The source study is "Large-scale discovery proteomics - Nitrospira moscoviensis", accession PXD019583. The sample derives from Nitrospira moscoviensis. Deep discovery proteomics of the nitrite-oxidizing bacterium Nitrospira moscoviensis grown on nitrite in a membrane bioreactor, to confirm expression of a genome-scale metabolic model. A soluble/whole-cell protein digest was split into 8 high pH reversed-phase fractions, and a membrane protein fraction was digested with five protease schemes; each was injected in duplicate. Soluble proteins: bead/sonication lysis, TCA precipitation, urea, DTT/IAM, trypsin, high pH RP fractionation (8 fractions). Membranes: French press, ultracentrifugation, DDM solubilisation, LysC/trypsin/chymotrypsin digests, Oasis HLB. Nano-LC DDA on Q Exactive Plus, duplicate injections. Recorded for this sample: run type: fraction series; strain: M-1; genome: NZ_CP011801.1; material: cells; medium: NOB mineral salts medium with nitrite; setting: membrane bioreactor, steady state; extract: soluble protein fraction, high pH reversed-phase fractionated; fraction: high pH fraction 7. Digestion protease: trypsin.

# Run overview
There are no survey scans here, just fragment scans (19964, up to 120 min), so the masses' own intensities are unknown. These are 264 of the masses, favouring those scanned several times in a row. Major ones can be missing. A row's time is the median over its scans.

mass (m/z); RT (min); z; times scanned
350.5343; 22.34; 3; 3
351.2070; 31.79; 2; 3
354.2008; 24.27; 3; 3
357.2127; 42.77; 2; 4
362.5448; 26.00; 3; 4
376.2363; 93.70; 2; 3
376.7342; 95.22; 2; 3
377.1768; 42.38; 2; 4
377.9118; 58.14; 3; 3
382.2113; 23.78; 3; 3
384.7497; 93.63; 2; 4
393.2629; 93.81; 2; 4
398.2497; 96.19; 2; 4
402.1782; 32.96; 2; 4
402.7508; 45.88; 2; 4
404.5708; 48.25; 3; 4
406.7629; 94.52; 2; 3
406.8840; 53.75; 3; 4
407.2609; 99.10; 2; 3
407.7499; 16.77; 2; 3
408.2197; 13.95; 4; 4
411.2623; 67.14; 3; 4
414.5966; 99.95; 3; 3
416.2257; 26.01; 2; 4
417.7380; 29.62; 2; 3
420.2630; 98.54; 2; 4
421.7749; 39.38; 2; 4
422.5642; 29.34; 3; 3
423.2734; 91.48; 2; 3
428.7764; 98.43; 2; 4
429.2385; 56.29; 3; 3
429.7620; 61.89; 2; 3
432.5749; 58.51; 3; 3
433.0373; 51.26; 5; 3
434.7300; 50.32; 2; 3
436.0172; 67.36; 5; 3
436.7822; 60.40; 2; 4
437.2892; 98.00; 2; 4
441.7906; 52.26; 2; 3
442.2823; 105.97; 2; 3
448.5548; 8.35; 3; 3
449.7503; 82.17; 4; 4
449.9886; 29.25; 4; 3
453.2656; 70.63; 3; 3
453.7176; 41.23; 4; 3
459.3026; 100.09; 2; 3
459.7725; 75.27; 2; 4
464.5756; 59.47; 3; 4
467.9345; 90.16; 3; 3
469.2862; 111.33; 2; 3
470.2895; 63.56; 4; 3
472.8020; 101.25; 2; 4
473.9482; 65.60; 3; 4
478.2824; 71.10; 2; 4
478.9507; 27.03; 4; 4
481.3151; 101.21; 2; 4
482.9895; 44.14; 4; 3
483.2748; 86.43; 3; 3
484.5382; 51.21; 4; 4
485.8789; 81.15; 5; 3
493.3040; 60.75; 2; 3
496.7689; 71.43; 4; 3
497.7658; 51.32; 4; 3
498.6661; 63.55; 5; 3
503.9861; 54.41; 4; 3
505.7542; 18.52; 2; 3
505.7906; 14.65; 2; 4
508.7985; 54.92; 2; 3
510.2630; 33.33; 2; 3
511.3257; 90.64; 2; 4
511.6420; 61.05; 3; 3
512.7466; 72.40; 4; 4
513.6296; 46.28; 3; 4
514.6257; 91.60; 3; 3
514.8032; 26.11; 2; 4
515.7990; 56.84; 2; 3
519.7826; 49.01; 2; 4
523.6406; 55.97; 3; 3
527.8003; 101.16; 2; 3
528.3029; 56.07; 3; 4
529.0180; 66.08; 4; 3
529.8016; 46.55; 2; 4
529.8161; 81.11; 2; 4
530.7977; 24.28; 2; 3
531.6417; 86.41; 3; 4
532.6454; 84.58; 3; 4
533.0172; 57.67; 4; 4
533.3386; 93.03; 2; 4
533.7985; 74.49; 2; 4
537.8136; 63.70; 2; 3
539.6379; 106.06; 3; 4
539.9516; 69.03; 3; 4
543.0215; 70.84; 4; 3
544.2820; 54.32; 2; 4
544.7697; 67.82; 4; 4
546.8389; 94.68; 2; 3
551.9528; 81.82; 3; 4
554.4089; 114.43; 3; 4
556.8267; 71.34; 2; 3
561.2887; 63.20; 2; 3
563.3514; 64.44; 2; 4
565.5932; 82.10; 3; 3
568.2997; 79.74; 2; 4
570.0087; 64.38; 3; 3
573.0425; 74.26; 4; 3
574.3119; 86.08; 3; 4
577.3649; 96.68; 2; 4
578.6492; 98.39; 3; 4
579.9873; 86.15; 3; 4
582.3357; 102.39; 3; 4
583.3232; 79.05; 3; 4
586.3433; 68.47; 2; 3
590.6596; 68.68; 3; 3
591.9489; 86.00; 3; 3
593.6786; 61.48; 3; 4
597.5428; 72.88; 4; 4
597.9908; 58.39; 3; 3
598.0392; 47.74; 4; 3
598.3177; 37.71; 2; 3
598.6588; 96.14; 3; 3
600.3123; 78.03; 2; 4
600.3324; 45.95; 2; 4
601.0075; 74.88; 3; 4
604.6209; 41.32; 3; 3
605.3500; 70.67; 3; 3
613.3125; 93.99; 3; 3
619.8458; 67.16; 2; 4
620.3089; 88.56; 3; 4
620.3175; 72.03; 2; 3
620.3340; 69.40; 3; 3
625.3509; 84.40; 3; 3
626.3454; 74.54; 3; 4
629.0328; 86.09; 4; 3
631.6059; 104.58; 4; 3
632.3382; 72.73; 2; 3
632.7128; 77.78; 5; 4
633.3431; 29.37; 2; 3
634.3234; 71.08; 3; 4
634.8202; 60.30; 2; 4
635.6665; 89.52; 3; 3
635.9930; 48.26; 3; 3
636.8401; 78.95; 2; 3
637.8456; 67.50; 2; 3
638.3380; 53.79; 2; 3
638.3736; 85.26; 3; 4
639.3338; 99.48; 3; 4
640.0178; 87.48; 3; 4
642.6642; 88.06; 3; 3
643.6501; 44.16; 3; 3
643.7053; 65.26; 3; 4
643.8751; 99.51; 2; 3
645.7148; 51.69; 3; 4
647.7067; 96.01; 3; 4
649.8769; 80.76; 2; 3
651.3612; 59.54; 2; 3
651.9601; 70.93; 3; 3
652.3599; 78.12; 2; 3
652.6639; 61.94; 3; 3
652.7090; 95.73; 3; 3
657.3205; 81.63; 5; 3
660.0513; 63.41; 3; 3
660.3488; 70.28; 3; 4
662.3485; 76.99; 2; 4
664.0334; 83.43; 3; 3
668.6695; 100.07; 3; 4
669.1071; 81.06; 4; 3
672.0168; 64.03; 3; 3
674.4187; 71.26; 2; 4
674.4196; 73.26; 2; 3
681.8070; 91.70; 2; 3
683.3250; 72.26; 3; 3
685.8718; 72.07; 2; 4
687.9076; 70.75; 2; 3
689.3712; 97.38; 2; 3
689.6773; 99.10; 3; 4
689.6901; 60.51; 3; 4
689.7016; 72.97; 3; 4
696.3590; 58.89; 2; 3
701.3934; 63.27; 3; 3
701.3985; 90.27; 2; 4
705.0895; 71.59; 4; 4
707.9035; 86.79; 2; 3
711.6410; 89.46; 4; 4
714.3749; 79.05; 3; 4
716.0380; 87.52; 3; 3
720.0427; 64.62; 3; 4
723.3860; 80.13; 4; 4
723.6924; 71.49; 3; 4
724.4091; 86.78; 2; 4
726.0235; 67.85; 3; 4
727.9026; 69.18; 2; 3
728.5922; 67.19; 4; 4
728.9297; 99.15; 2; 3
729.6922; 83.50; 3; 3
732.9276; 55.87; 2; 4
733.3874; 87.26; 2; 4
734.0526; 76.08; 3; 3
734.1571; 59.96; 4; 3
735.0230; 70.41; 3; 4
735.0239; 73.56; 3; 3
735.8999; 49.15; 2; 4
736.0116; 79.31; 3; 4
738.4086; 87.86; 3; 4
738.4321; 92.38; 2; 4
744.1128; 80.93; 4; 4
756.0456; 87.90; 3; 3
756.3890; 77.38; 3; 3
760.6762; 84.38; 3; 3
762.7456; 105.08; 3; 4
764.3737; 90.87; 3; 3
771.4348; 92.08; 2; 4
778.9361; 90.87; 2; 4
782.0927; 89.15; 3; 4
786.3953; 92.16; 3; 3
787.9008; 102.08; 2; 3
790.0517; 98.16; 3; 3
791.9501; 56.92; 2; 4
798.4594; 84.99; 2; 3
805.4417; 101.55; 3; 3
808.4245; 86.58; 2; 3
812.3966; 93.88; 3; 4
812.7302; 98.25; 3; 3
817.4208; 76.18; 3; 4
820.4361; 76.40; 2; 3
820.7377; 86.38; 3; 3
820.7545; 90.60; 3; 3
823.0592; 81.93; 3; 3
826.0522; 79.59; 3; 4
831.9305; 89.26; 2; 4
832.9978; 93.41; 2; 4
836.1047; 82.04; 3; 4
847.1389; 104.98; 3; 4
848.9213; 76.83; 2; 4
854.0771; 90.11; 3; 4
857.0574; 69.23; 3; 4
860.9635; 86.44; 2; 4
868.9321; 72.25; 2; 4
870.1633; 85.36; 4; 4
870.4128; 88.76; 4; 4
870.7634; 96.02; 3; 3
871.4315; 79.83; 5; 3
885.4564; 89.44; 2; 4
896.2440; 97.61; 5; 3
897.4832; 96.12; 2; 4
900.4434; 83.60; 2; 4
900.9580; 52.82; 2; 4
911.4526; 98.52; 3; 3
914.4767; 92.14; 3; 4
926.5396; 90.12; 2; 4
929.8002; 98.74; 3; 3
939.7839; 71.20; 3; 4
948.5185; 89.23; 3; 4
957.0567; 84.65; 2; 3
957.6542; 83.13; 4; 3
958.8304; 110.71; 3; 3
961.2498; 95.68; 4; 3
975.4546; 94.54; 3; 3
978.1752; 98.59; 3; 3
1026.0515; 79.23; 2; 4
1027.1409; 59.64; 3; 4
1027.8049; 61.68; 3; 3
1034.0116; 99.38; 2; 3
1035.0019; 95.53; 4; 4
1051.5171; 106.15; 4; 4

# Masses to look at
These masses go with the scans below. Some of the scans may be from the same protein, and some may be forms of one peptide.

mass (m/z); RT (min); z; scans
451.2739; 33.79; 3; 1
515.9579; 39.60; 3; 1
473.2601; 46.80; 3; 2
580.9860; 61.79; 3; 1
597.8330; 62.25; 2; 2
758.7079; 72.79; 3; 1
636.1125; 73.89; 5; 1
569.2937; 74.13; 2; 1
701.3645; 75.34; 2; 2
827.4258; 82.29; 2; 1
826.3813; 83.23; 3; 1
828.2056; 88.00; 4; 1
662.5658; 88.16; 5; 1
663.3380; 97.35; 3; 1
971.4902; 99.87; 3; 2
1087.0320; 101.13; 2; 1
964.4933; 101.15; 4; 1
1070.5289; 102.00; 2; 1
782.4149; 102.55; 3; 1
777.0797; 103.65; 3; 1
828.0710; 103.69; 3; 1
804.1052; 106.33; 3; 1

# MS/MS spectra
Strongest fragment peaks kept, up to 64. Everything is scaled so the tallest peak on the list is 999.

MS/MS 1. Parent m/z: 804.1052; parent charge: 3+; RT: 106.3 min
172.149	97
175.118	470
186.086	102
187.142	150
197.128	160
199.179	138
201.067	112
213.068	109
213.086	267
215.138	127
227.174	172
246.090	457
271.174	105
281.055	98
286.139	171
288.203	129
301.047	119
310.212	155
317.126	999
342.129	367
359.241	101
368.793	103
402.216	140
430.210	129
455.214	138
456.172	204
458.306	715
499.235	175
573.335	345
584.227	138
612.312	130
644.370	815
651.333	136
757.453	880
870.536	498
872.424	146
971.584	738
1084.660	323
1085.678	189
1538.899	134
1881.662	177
Suggested sequence: MNAITVQNPDEILTLLADVALR, 0.99
Labelled peaks: 317.13 b3; 757.45 y7; 644.37 y6; 971.58 y9; 458.31 y4; 870.54 y8; 175.12 y1; 246.09 b2; 342.13 int PDE; 573.34 y5; 1084.66 y10; 213.09 int PD; 456.17 int NPDE; 227.17 int IL; 286.14 int ADV; 197.13 int IT-H2O; 187.14 int IT-CO; 872.42 b8; 402.22 a4; 455.21 int PDEI; 199.18 int IL-CO; 612.31 b6-H2O; 288.20 y2; 430.21 b4; 215.14 int IT; 271.17 y2-NH3; 186.09 int NA; 359.24 y3

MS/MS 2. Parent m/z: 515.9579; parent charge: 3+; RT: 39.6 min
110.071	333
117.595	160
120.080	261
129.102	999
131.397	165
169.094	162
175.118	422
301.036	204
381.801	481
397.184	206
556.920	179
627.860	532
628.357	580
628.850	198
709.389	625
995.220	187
Suggested sequence: KYGGFIPGIRPGQR, 0.60
Labelled peaks: 709.39 y13 2+; 628.36 y12 2+ isotope; 627.86 y12 2+; 175.12 y1; 120.08 immonium F

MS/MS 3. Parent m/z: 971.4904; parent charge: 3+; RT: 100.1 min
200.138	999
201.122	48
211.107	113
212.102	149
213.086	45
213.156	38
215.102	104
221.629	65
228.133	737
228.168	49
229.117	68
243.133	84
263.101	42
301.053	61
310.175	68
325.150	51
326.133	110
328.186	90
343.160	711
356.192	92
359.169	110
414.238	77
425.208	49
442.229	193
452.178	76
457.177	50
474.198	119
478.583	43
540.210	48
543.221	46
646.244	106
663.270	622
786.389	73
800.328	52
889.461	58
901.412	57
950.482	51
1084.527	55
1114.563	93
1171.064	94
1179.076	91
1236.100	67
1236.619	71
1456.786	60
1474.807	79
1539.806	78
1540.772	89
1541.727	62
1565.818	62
Suggested sequence: no peptide assigned

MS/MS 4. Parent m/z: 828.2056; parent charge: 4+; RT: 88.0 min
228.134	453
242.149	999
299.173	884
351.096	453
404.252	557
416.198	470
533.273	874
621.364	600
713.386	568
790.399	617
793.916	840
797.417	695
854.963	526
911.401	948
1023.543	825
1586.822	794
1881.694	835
Suggested sequence: LQGIFQVRPDILTQIPSKEELLAEADEKK with an M+1 precursor, 0.60
Labelled peaks: 242.15 b2; 299.17 b3; 793.92 y14 2+; 1586.82 y14; 790.40 y7; 404.25 y3

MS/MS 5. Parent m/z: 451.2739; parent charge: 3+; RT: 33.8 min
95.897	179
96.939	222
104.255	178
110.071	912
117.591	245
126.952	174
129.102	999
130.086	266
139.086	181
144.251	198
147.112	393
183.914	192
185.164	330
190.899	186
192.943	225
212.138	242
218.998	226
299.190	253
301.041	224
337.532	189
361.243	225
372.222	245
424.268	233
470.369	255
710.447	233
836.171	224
Suggested sequence: M(ox)KGPVLLHVITK, 0.90
Labelled peaks: 129.10 y1-H2O; 110.07 immonium H; 147.11 y1; 130.09 y1-NH3; 299.19 y5 2+; 212.14 b2-CH4SO; 710.45 y6; 361.24 y3

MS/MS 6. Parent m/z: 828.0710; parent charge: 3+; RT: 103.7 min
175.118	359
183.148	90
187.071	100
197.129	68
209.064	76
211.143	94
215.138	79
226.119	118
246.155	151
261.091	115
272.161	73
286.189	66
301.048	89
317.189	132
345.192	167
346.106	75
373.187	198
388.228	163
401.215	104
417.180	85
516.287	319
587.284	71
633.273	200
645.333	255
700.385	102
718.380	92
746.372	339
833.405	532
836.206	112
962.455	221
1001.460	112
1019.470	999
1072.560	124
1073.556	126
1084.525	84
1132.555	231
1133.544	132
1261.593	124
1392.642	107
Suggested sequence: LGLWTFPAGFMEIGESTEQAAAR, 0.99
Labelled peaks: 1019.47 y10; 833.41 y8; 175.12 y1; 746.37 y7; 516.29 y5; 645.33 y6; 1132.56 y11; 962.46 y9; 373.19 int FPAG; 388.23 y4; 246.16 y2; 317.19 y3; 1073.56 b10-H2O isotope; 1261.59 y12; 1072.56 b10-H2O; 226.12 int PAG; 261.09 int ME; 1001.46 y10-H2O; 1392.64 y13; 401.22 int LWT; 700.39 b6-H2O; 187.07 int GE; 718.38 b6

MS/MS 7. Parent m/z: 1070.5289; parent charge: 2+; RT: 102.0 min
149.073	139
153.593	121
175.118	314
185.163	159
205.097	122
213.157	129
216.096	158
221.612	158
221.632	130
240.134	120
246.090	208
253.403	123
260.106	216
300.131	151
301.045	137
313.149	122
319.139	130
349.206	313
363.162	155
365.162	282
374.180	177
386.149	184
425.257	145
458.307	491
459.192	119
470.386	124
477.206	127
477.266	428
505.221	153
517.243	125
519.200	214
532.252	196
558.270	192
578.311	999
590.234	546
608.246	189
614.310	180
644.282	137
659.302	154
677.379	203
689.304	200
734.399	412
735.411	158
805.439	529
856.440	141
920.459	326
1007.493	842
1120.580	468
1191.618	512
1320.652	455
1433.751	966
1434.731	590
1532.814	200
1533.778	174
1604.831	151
Suggested sequence: MGGFGSAVLEALSDAGVTGATTK, 0.99
Labelled peaks: 578.31 y6; 1433.75 y15; 1007.49 y11; 590.23 b7-H2O; 805.44 y9; 1191.62 y13; 1120.58 y12; 1320.65 y14; 477.27 y5; 734.40 y8; 920.46 y10; 349.21 y3; 519.20 b6-H2O; 246.09 b3; 677.38 y7; 1532.81 y16; 689.30 b8-H2O; 608.25 b7; 185.16 int VL-CO; 216.10 int GSA; 363.16 int FGSA; 319.14 int GGFG; 213.16 int VL; 205.10 int GF

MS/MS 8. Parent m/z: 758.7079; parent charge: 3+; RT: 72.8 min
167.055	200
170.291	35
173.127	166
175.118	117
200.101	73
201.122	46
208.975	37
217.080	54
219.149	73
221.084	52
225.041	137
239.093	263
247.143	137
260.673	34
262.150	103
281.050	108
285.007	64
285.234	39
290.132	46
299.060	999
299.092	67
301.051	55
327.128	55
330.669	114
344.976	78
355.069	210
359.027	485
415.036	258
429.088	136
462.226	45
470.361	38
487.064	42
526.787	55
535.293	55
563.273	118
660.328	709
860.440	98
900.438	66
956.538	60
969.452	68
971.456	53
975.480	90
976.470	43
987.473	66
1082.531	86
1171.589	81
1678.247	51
Suggested sequence: SLGAWHTFSLAQDTVPTAESR, 0.99
Labelled peaks: 660.33 y6; 173.13 a2; 563.27 y5; 175.12 y1; 330.67 y6 2+; 262.15 y2; 860.44 y8; 975.48 y9; 1082.53 b10-H2O; 1171.59 b11; 969.45 b9-H2O; 987.47 b9; 900.44 b8; 201.12 b2; 462.23 y4

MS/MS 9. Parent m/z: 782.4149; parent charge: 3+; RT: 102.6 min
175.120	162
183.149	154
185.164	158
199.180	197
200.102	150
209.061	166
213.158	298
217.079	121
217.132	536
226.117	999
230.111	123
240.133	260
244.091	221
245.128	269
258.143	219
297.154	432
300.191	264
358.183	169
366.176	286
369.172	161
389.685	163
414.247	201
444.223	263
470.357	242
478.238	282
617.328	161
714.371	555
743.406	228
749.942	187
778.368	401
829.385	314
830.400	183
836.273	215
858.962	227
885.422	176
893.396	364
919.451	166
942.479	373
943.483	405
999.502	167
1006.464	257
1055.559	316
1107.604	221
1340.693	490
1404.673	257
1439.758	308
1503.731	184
Suggested sequence: FPQASVLVVGDLILDHYVM(ox)GR, 0.90
Labelled peaks: 714.37 y6-CH4SO; 217.13 a2; 1340.69 y12-CH4SO; 297.15 int PQA; 943.48 y8-CH4SO isotope; 778.37 y6; 942.48 y8-CH4SO; 893.40 y7; 1055.56 y9-CH4SO; 1439.76 y13-CH4SO; 366.18 int LDH; 478.24 y4; 245.13 b2; 300.19 int SVL; 444.22 b4; 240.13 int ASV-H2O; 1006.46 y8; 1404.67 y12; 743.41 b7; 258.14 int ASV; 414.25 y4-CH4SO; 389.69 y6 2+; 175.12 y1

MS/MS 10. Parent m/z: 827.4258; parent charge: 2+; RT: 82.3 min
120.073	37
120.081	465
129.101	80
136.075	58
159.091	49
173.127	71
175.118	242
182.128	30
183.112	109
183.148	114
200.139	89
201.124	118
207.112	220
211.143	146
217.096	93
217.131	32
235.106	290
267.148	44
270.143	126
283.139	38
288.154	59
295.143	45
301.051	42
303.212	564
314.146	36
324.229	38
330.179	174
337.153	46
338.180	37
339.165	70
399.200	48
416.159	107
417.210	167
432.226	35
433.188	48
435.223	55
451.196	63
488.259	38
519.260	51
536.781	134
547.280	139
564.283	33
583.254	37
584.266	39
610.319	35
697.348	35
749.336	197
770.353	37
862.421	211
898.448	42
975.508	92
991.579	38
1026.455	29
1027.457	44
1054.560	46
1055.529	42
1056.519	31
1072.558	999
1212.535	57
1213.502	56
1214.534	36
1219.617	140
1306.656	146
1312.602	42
Suggested sequence: FSLSFPLLSDEDKR, 0.99
Labelled peaks: 1072.56 y9; 303.21 y2; 120.08 immonium F; 235.11 b2; 175.12 y1; 207.11 a2; 862.42 y7; 749.34 y6; 330.18 b3-H2O; 417.21 b4-H2O; 1306.66 y11; 211.14 int PL; 1219.62 y10; 547.28 y4; 536.78 y9 2+; 270.14 int SLS-H2O; 201.12 int SL; 183.15 int PL-CO; 183.11 int SL-H2O; 217.10 b2-H2O; 975.51 y8; 173.13 int SL-CO; 288.15 int SLS; 435.22 b4; 1054.56 y9-H2O; 1055.53 y9-NH3; 324.23 int PLL; 488.26 y8 2+; 610.32 y10 2+; 564.28 b5-H2O

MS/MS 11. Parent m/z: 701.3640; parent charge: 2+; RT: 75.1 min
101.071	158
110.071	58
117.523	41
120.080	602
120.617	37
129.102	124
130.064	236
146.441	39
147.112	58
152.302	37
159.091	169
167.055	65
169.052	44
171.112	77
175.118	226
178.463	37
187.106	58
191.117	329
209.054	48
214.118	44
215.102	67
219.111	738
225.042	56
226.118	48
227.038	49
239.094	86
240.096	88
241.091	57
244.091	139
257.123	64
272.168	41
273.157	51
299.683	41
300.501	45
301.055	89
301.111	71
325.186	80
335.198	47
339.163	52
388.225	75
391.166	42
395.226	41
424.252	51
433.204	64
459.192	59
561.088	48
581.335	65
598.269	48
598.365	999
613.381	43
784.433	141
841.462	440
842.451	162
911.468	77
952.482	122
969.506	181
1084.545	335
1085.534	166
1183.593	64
Suggested sequence: FAVDQGWPINVR, 0.99
Labelled peaks: 598.37 y5; 219.11 b2; 120.08 immonium F; 841.46 y7; 1084.55 y9; 191.12 a2; 175.12 y1; 969.51 y8; 159.09 immonium W; 101.07 immonium Q; 784.43 y6; 244.09 int DQ; 952.48 y8-NH3; 325.19 int PIN; 171.11 int AV; 388.23 y3; 301.11 int DQG; 215.10 int VD; 581.34 y5-NH3; 433.20 b4; 187.11 int VD-CO; 424.25 int PINV; 214.12 int NV

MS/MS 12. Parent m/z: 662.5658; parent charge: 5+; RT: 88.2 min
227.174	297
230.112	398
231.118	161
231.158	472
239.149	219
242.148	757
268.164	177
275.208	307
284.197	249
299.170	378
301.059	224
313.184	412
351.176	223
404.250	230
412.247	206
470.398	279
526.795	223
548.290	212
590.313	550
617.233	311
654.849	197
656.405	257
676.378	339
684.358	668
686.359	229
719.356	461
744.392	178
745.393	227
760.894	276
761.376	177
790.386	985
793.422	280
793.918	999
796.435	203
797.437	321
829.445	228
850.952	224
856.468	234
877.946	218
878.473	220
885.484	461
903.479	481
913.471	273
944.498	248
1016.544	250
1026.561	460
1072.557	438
Suggested sequence: LQGIFQVRPDILTQIPSKEELLAEADEKK, 0.90
Labelled peaks: 793.92 y14 2+; 790.39 y7; 242.15 b2; 684.36 int PSKEEL; 590.31 y5; 903.48 y8; 719.36 y6; 313.18 int PSK; 230.11 int TQ; 299.17 b3; 275.21 y2; 227.17 int IL; 1016.54 y9; 404.25 y3; 745.39 y13 2+; 351.18 y6-H2O 2+; 412.25 b4

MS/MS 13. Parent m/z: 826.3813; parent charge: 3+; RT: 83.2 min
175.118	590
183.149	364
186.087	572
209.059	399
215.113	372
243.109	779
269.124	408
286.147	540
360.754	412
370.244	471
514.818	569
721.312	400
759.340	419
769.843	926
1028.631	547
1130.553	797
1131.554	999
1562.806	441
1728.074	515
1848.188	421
Suggested sequence: not identified

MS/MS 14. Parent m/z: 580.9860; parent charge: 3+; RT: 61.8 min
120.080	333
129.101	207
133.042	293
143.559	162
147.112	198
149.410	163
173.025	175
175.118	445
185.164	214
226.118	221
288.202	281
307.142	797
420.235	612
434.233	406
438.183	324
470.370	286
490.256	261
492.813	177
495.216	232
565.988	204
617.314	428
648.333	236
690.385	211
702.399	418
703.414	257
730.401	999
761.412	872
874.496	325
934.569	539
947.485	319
Suggested sequence: RGQFQLHLASLSDRI, 0.99
Labelled peaks: 730.40 b6; 761.41 y7; 617.31 b5; 702.40 a6; 434.23 b7 2+; 120.08 immonium F; 874.50 y8; 288.20 y2; 490.26 y4; 690.39 y6

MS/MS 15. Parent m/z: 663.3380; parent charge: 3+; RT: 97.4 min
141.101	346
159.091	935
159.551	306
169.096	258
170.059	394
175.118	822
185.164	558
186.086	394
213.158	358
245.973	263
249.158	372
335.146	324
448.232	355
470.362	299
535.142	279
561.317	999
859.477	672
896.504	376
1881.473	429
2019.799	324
Suggested sequence: IVAGC(cam)IAEWEGQILLC(cam)R, 0.90
Labelled peaks: 561.32 y4; 159.09 immonium W; 175.12 y1; 859.48 y7; 185.16 a2; 186.09 int GQ; 213.16 b2; 448.23 y3; 335.15 y2

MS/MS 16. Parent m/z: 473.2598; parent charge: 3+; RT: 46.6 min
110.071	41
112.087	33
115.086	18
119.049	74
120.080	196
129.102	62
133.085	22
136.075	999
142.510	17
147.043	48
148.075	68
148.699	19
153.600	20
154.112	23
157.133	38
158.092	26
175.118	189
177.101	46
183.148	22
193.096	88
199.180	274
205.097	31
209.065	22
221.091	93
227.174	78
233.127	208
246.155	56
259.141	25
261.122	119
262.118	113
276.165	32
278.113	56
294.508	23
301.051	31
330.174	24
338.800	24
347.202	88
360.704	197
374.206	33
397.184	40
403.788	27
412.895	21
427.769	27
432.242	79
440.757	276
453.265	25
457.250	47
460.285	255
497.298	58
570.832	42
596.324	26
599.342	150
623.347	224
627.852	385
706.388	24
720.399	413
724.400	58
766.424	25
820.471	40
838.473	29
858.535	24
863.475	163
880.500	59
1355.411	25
Suggested sequence: YGGFIPGIRPGQR, 0.99
Labelled peaks: 136.08 immonium Y; 627.85 y12 2+; 440.76 y8 2+; 120.08 immonium F; 175.12 y1; 863.48 y8-NH3; 599.34 y11 2+; 262.12 int GGF; 221.09 b2; 193.10 a2; 432.24 y8-NH3 2+; 880.50 y8; 497.30 y9 2+; 278.11 b3; 457.25 y4; 177.10 int GF-CO; 570.83 y10 2+; 112.09 immonium R-NH3; 205.10 int GF; 596.32 y5-NH3; 158.09 y1-NH3; 766.42 y7-NH3
Further peaks fit a co-eluting peptide: IIPYLATR (2+), giving 227.17 b2; 276.17 y2; 347.20 y3; 460.29 y4; 623.35 y5; 720.40 y6

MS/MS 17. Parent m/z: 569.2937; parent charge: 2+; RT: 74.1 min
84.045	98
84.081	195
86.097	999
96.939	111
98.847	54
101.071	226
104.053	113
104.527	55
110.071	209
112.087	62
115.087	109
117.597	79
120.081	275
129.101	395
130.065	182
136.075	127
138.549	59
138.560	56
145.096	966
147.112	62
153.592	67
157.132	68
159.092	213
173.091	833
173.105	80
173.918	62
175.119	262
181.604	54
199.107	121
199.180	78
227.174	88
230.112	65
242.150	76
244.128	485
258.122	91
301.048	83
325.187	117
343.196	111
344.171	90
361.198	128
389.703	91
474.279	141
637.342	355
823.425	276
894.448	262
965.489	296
Suggested sequence: TAAAWYLWR, 0.99
Labelled peaks: 86.10 immonium L/I; 145.10 a2; 173.09 b2; 244.13 b3; 637.34 y4; 965.49 y7; 823.43 y5; 175.12 y1; 894.45 y6; 159.09 immonium W; 474.28 y3; 361.20 y2; 136.08 immonium Y; 258.12 int AW; 344.17 y2-NH3; 112.09 immonium R-NH3

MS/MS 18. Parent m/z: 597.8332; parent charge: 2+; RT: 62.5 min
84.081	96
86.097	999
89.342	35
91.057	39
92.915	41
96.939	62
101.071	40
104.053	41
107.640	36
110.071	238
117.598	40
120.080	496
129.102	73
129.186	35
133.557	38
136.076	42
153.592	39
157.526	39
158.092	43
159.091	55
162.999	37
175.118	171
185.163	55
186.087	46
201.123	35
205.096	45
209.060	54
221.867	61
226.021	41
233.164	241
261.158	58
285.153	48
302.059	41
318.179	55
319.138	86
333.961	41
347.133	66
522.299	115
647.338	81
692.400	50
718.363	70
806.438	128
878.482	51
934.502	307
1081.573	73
Suggested sequence: IFGANAVYAIR, 0.99
Labelled peaks: 86.10 immonium L/I; 120.08 immonium F; 934.50 y9; 233.16 a2; 175.12 y1; 806.44 y7; 522.30 y4; 1081.57 y10; 261.16 b2; 318.18 b3; 692.40 y6; 285.15 int NAV; 186.09 int AN; 205.10 int FG; 158.09 y1-NH3; 136.08 immonium Y

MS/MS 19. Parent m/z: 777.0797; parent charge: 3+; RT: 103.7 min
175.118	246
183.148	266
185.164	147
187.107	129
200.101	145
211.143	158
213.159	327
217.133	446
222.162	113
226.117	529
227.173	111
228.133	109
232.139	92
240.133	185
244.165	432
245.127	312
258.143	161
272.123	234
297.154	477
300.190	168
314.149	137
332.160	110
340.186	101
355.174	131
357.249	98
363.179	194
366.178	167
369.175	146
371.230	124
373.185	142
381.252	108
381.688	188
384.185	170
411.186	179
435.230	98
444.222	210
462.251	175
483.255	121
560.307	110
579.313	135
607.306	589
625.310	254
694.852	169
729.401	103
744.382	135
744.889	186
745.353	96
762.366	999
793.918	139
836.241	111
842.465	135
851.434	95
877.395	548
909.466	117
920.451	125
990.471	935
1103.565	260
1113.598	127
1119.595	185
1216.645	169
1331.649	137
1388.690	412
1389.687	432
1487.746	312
Relative to scan 9, this peptide measures about 16.01 Da lighter. The peaks in common include that scan's b2, b4 and y1. Shifted by that mass, divided by the ion's charge: scan 9's y6 to 762.37, y6 2+ to 381.69, y7 to 877.40, y8 to 990.47, y12 to 1388.69.
Suggested sequence: FPQASVLVVGDLILDHYVMGR, 0.99
Labelled peaks: 762.37 y6; 990.47 y8; 877.40 y7; 226.12 int PQ; 297.15 int PQA; 217.13 a2; 1389.69 y12 isotope; 1388.69 y12; 213.16 int VL; 245.13 b2; 1103.57 y9; 625.31 y5; 175.12 y1; 272.12 int VGD; 444.22 b4; 363.18 y3; 381.69 y6 2+; 744.89 y13 2+ isotope; 240.13 int ASV-H2O; 462.25 y4; 384.19 int PQAS; 1216.65 y10; 694.85 y12 2+; 300.19 int SVL; 366.18 int LDH; 258.14 int ASV; 185.16 int VL-CO; 200.10 int QA; 373.19 b3; 793.92 y14 2+; 744.38 y13 2+; 842.47 b8; 355.17 b3-H2O; 187.11 int SV; 1113.60 b11; 371.23 int ASVL; 483.26 int PQASV; 227.17 int LI; 232.14 y2

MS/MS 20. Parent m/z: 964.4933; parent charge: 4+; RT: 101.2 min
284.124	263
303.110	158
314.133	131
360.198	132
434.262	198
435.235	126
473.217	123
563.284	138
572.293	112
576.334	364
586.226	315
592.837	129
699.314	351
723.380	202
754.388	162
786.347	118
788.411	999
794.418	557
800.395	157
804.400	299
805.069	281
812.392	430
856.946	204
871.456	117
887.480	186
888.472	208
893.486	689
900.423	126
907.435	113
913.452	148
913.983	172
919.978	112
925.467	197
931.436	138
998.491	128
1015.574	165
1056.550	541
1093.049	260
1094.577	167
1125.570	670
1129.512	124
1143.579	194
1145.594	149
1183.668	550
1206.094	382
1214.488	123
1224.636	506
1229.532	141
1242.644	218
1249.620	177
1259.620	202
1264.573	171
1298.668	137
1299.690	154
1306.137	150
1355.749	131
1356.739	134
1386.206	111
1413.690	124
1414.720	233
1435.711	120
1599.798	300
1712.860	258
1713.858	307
Suggested sequence: VLMLEHAVYSVISPEGC(cam)AAILWDDPAKVPDAASSLK with an M+2 precursor, 0.90
Labelled peaks: 788.41 y8; 893.49 b8; 1125.57 b10-H2O; 794.42 b7; 1183.67 y12; 1056.55 b9; 1224.64 b11-H2O; 1206.09 y23 2+; 576.33 y6; 586.23 int PEGC(cam)AA; 1713.86 y16 isotope; 1599.80 y15; 804.40 y23 3+; 284.12 int PEG; 1093.05 y21 2+; 1712.86 y16; 1242.64 b11; 856.95 y16 2+; 723.38 b6; 434.26 y4; 1143.58 b10; 887.48 y9; 1249.62 y24 2+; 1015.57 y10; 303.11 int C(cam)AA; 800.40 y15 2+; 1306.14 y25 2+; 563.28 b10-H2O 2+; 314.13 int SPE; 1355.75 b12; 435.24 y9-H2O 2+; 572.29 b10 2+

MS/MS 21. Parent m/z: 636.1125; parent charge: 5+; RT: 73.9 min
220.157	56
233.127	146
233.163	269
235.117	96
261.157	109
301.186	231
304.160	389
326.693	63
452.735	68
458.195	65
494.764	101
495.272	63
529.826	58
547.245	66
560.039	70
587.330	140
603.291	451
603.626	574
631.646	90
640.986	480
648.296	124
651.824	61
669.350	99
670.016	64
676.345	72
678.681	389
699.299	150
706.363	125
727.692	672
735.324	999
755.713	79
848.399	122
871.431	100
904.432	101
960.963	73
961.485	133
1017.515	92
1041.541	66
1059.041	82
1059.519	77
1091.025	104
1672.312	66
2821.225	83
Suggested sequence: no confident match

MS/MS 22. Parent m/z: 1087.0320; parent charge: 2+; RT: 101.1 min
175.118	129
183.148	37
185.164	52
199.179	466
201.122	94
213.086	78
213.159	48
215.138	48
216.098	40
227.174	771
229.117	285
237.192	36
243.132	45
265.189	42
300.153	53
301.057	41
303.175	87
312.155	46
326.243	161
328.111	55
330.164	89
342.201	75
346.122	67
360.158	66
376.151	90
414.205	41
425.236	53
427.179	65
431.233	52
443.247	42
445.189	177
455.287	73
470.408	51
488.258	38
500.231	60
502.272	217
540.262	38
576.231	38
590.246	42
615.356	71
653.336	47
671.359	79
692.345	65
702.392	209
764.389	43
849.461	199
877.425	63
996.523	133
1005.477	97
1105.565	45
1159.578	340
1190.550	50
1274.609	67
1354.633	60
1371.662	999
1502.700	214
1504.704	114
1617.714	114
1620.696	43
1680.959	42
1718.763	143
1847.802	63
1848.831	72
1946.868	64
Suggested sequence: IIVETDMPDYFFSIAQQR, 0.99
Labelled peaks: 1371.66 y11; 227.17 b2; 199.18 a2; 1159.58 y9; 229.12 int VE; 502.27 y4; 1502.70 y12; 702.39 y6; 849.46 y7; 445.19 int VETD; 326.24 b3; 1718.76 y14; 996.52 y8; 175.12 y1; 1617.71 y13; 201.12 int SI; 376.15 int PDY; 330.16 int VET; 303.18 y2; 671.36 b6; 213.09 int PD; 342.20 int IVE; 455.29 b4; 615.36 y5; 346.12 int ETD; 1274.61 y10; 1946.87 y16; 1847.80 y15; 1354.63 y11-NH3; 328.11 int ETD-H2O; 185.16 int IV-CO; 431.23 y3; 213.16 int IV; 653.34 b6-H2O; 312.16 int VET-H2O; 443.25 int IVET; 414.21 y3-NH3

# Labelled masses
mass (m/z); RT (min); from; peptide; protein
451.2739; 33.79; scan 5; M(ox)KGPVLLHVITK; dxs
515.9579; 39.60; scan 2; KYGGFIPGIRPGQR (uncertain); secY, if the peptide is right
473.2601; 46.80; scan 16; YGGFIPGIRPGQR; secY
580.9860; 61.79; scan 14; RGQFQLHLASLSDRI; Putative Nudix hydrolase, MutT family (A0A0K2GCZ2)
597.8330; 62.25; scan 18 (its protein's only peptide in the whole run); IFGANAVYAIR; purF (rests on one peptide)
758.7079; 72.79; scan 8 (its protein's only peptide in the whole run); SLGAWHTFSLAQDTVPTAESR; Putative Tn7-like transposition protein D (A0A0K2G6F8) (rests on one peptide)
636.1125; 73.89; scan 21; not assigned; -
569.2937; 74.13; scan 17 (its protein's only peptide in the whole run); TAAAWYLWR; mag (rests on one peptide)
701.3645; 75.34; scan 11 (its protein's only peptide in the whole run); FAVDQGWPINVR; Putative Peptidase M20 (A0A0K2GJ51) (rests on one peptide)
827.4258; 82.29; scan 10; FSLSFPLLSDEDKR; bcp
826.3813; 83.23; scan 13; not assigned; -
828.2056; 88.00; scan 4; LQGIFQVRPDILTQIPSKEELLAEADEKK with an M+1 precursor (uncertain); DUF4340 domain-containing protein (A0A0K2G9H5), if the peptide is right
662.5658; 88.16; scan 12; LQGIFQVRPDILTQIPSKEELLAEADEKK; DUF4340 domain-containing protein (A0A0K2G9H5)
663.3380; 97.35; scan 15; IVAGC(cam)IAEWEGQILLC(cam)R; Putative Nudix hydrolase, MutT family (A0A0K2GCZ2)
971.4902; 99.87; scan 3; not assigned; -
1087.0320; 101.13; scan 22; IIVETDMPDYFFSIAQQR; Uncharacterized protein (A0A0K2GBS0)
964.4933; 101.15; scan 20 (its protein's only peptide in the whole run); VLMLEHAVYSVISPEGC(cam)AAILWDDPAKVPDAASSLK with an M+2 precursor; accA (rests on one peptide)
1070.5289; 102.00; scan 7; MGGFGSAVLEALSDAGVTGATTK; dxs
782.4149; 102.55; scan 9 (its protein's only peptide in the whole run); FPQASVLVVGDLILDHYVM(ox)GR; rfaEa (rests on one peptide)
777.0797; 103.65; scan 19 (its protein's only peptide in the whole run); FPQASVLVVGDLILDHYVMGR; rfaEa (rests on one peptide)
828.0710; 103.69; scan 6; LGLWTFPAGFMEIGESTEQAAAR; Putative Nudix hydrolase, MutT family (A0A0K2GCZ2)
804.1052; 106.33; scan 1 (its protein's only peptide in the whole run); MNAITVQNPDEILTLLADVALR; Uncharacterized protein (A0A0K2GCU6) (rests on one peptide)

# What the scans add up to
- Scans 5 and 7: 2 peptides of 1-deoxy-D-xylulose-5-phosphate synthase (dxs, A0A0K2G973). These scans cover residues 269-280 and 563-585 of its 648 residues.
- Scans 6, 14 and 15: 3 peptides of Putative Nudix hydrolase, MutT family (NITMOv2_2319, A0A0K2GCZ2). These scans cover residues 39-55, 62-84 and 164-178 of its 178 residues.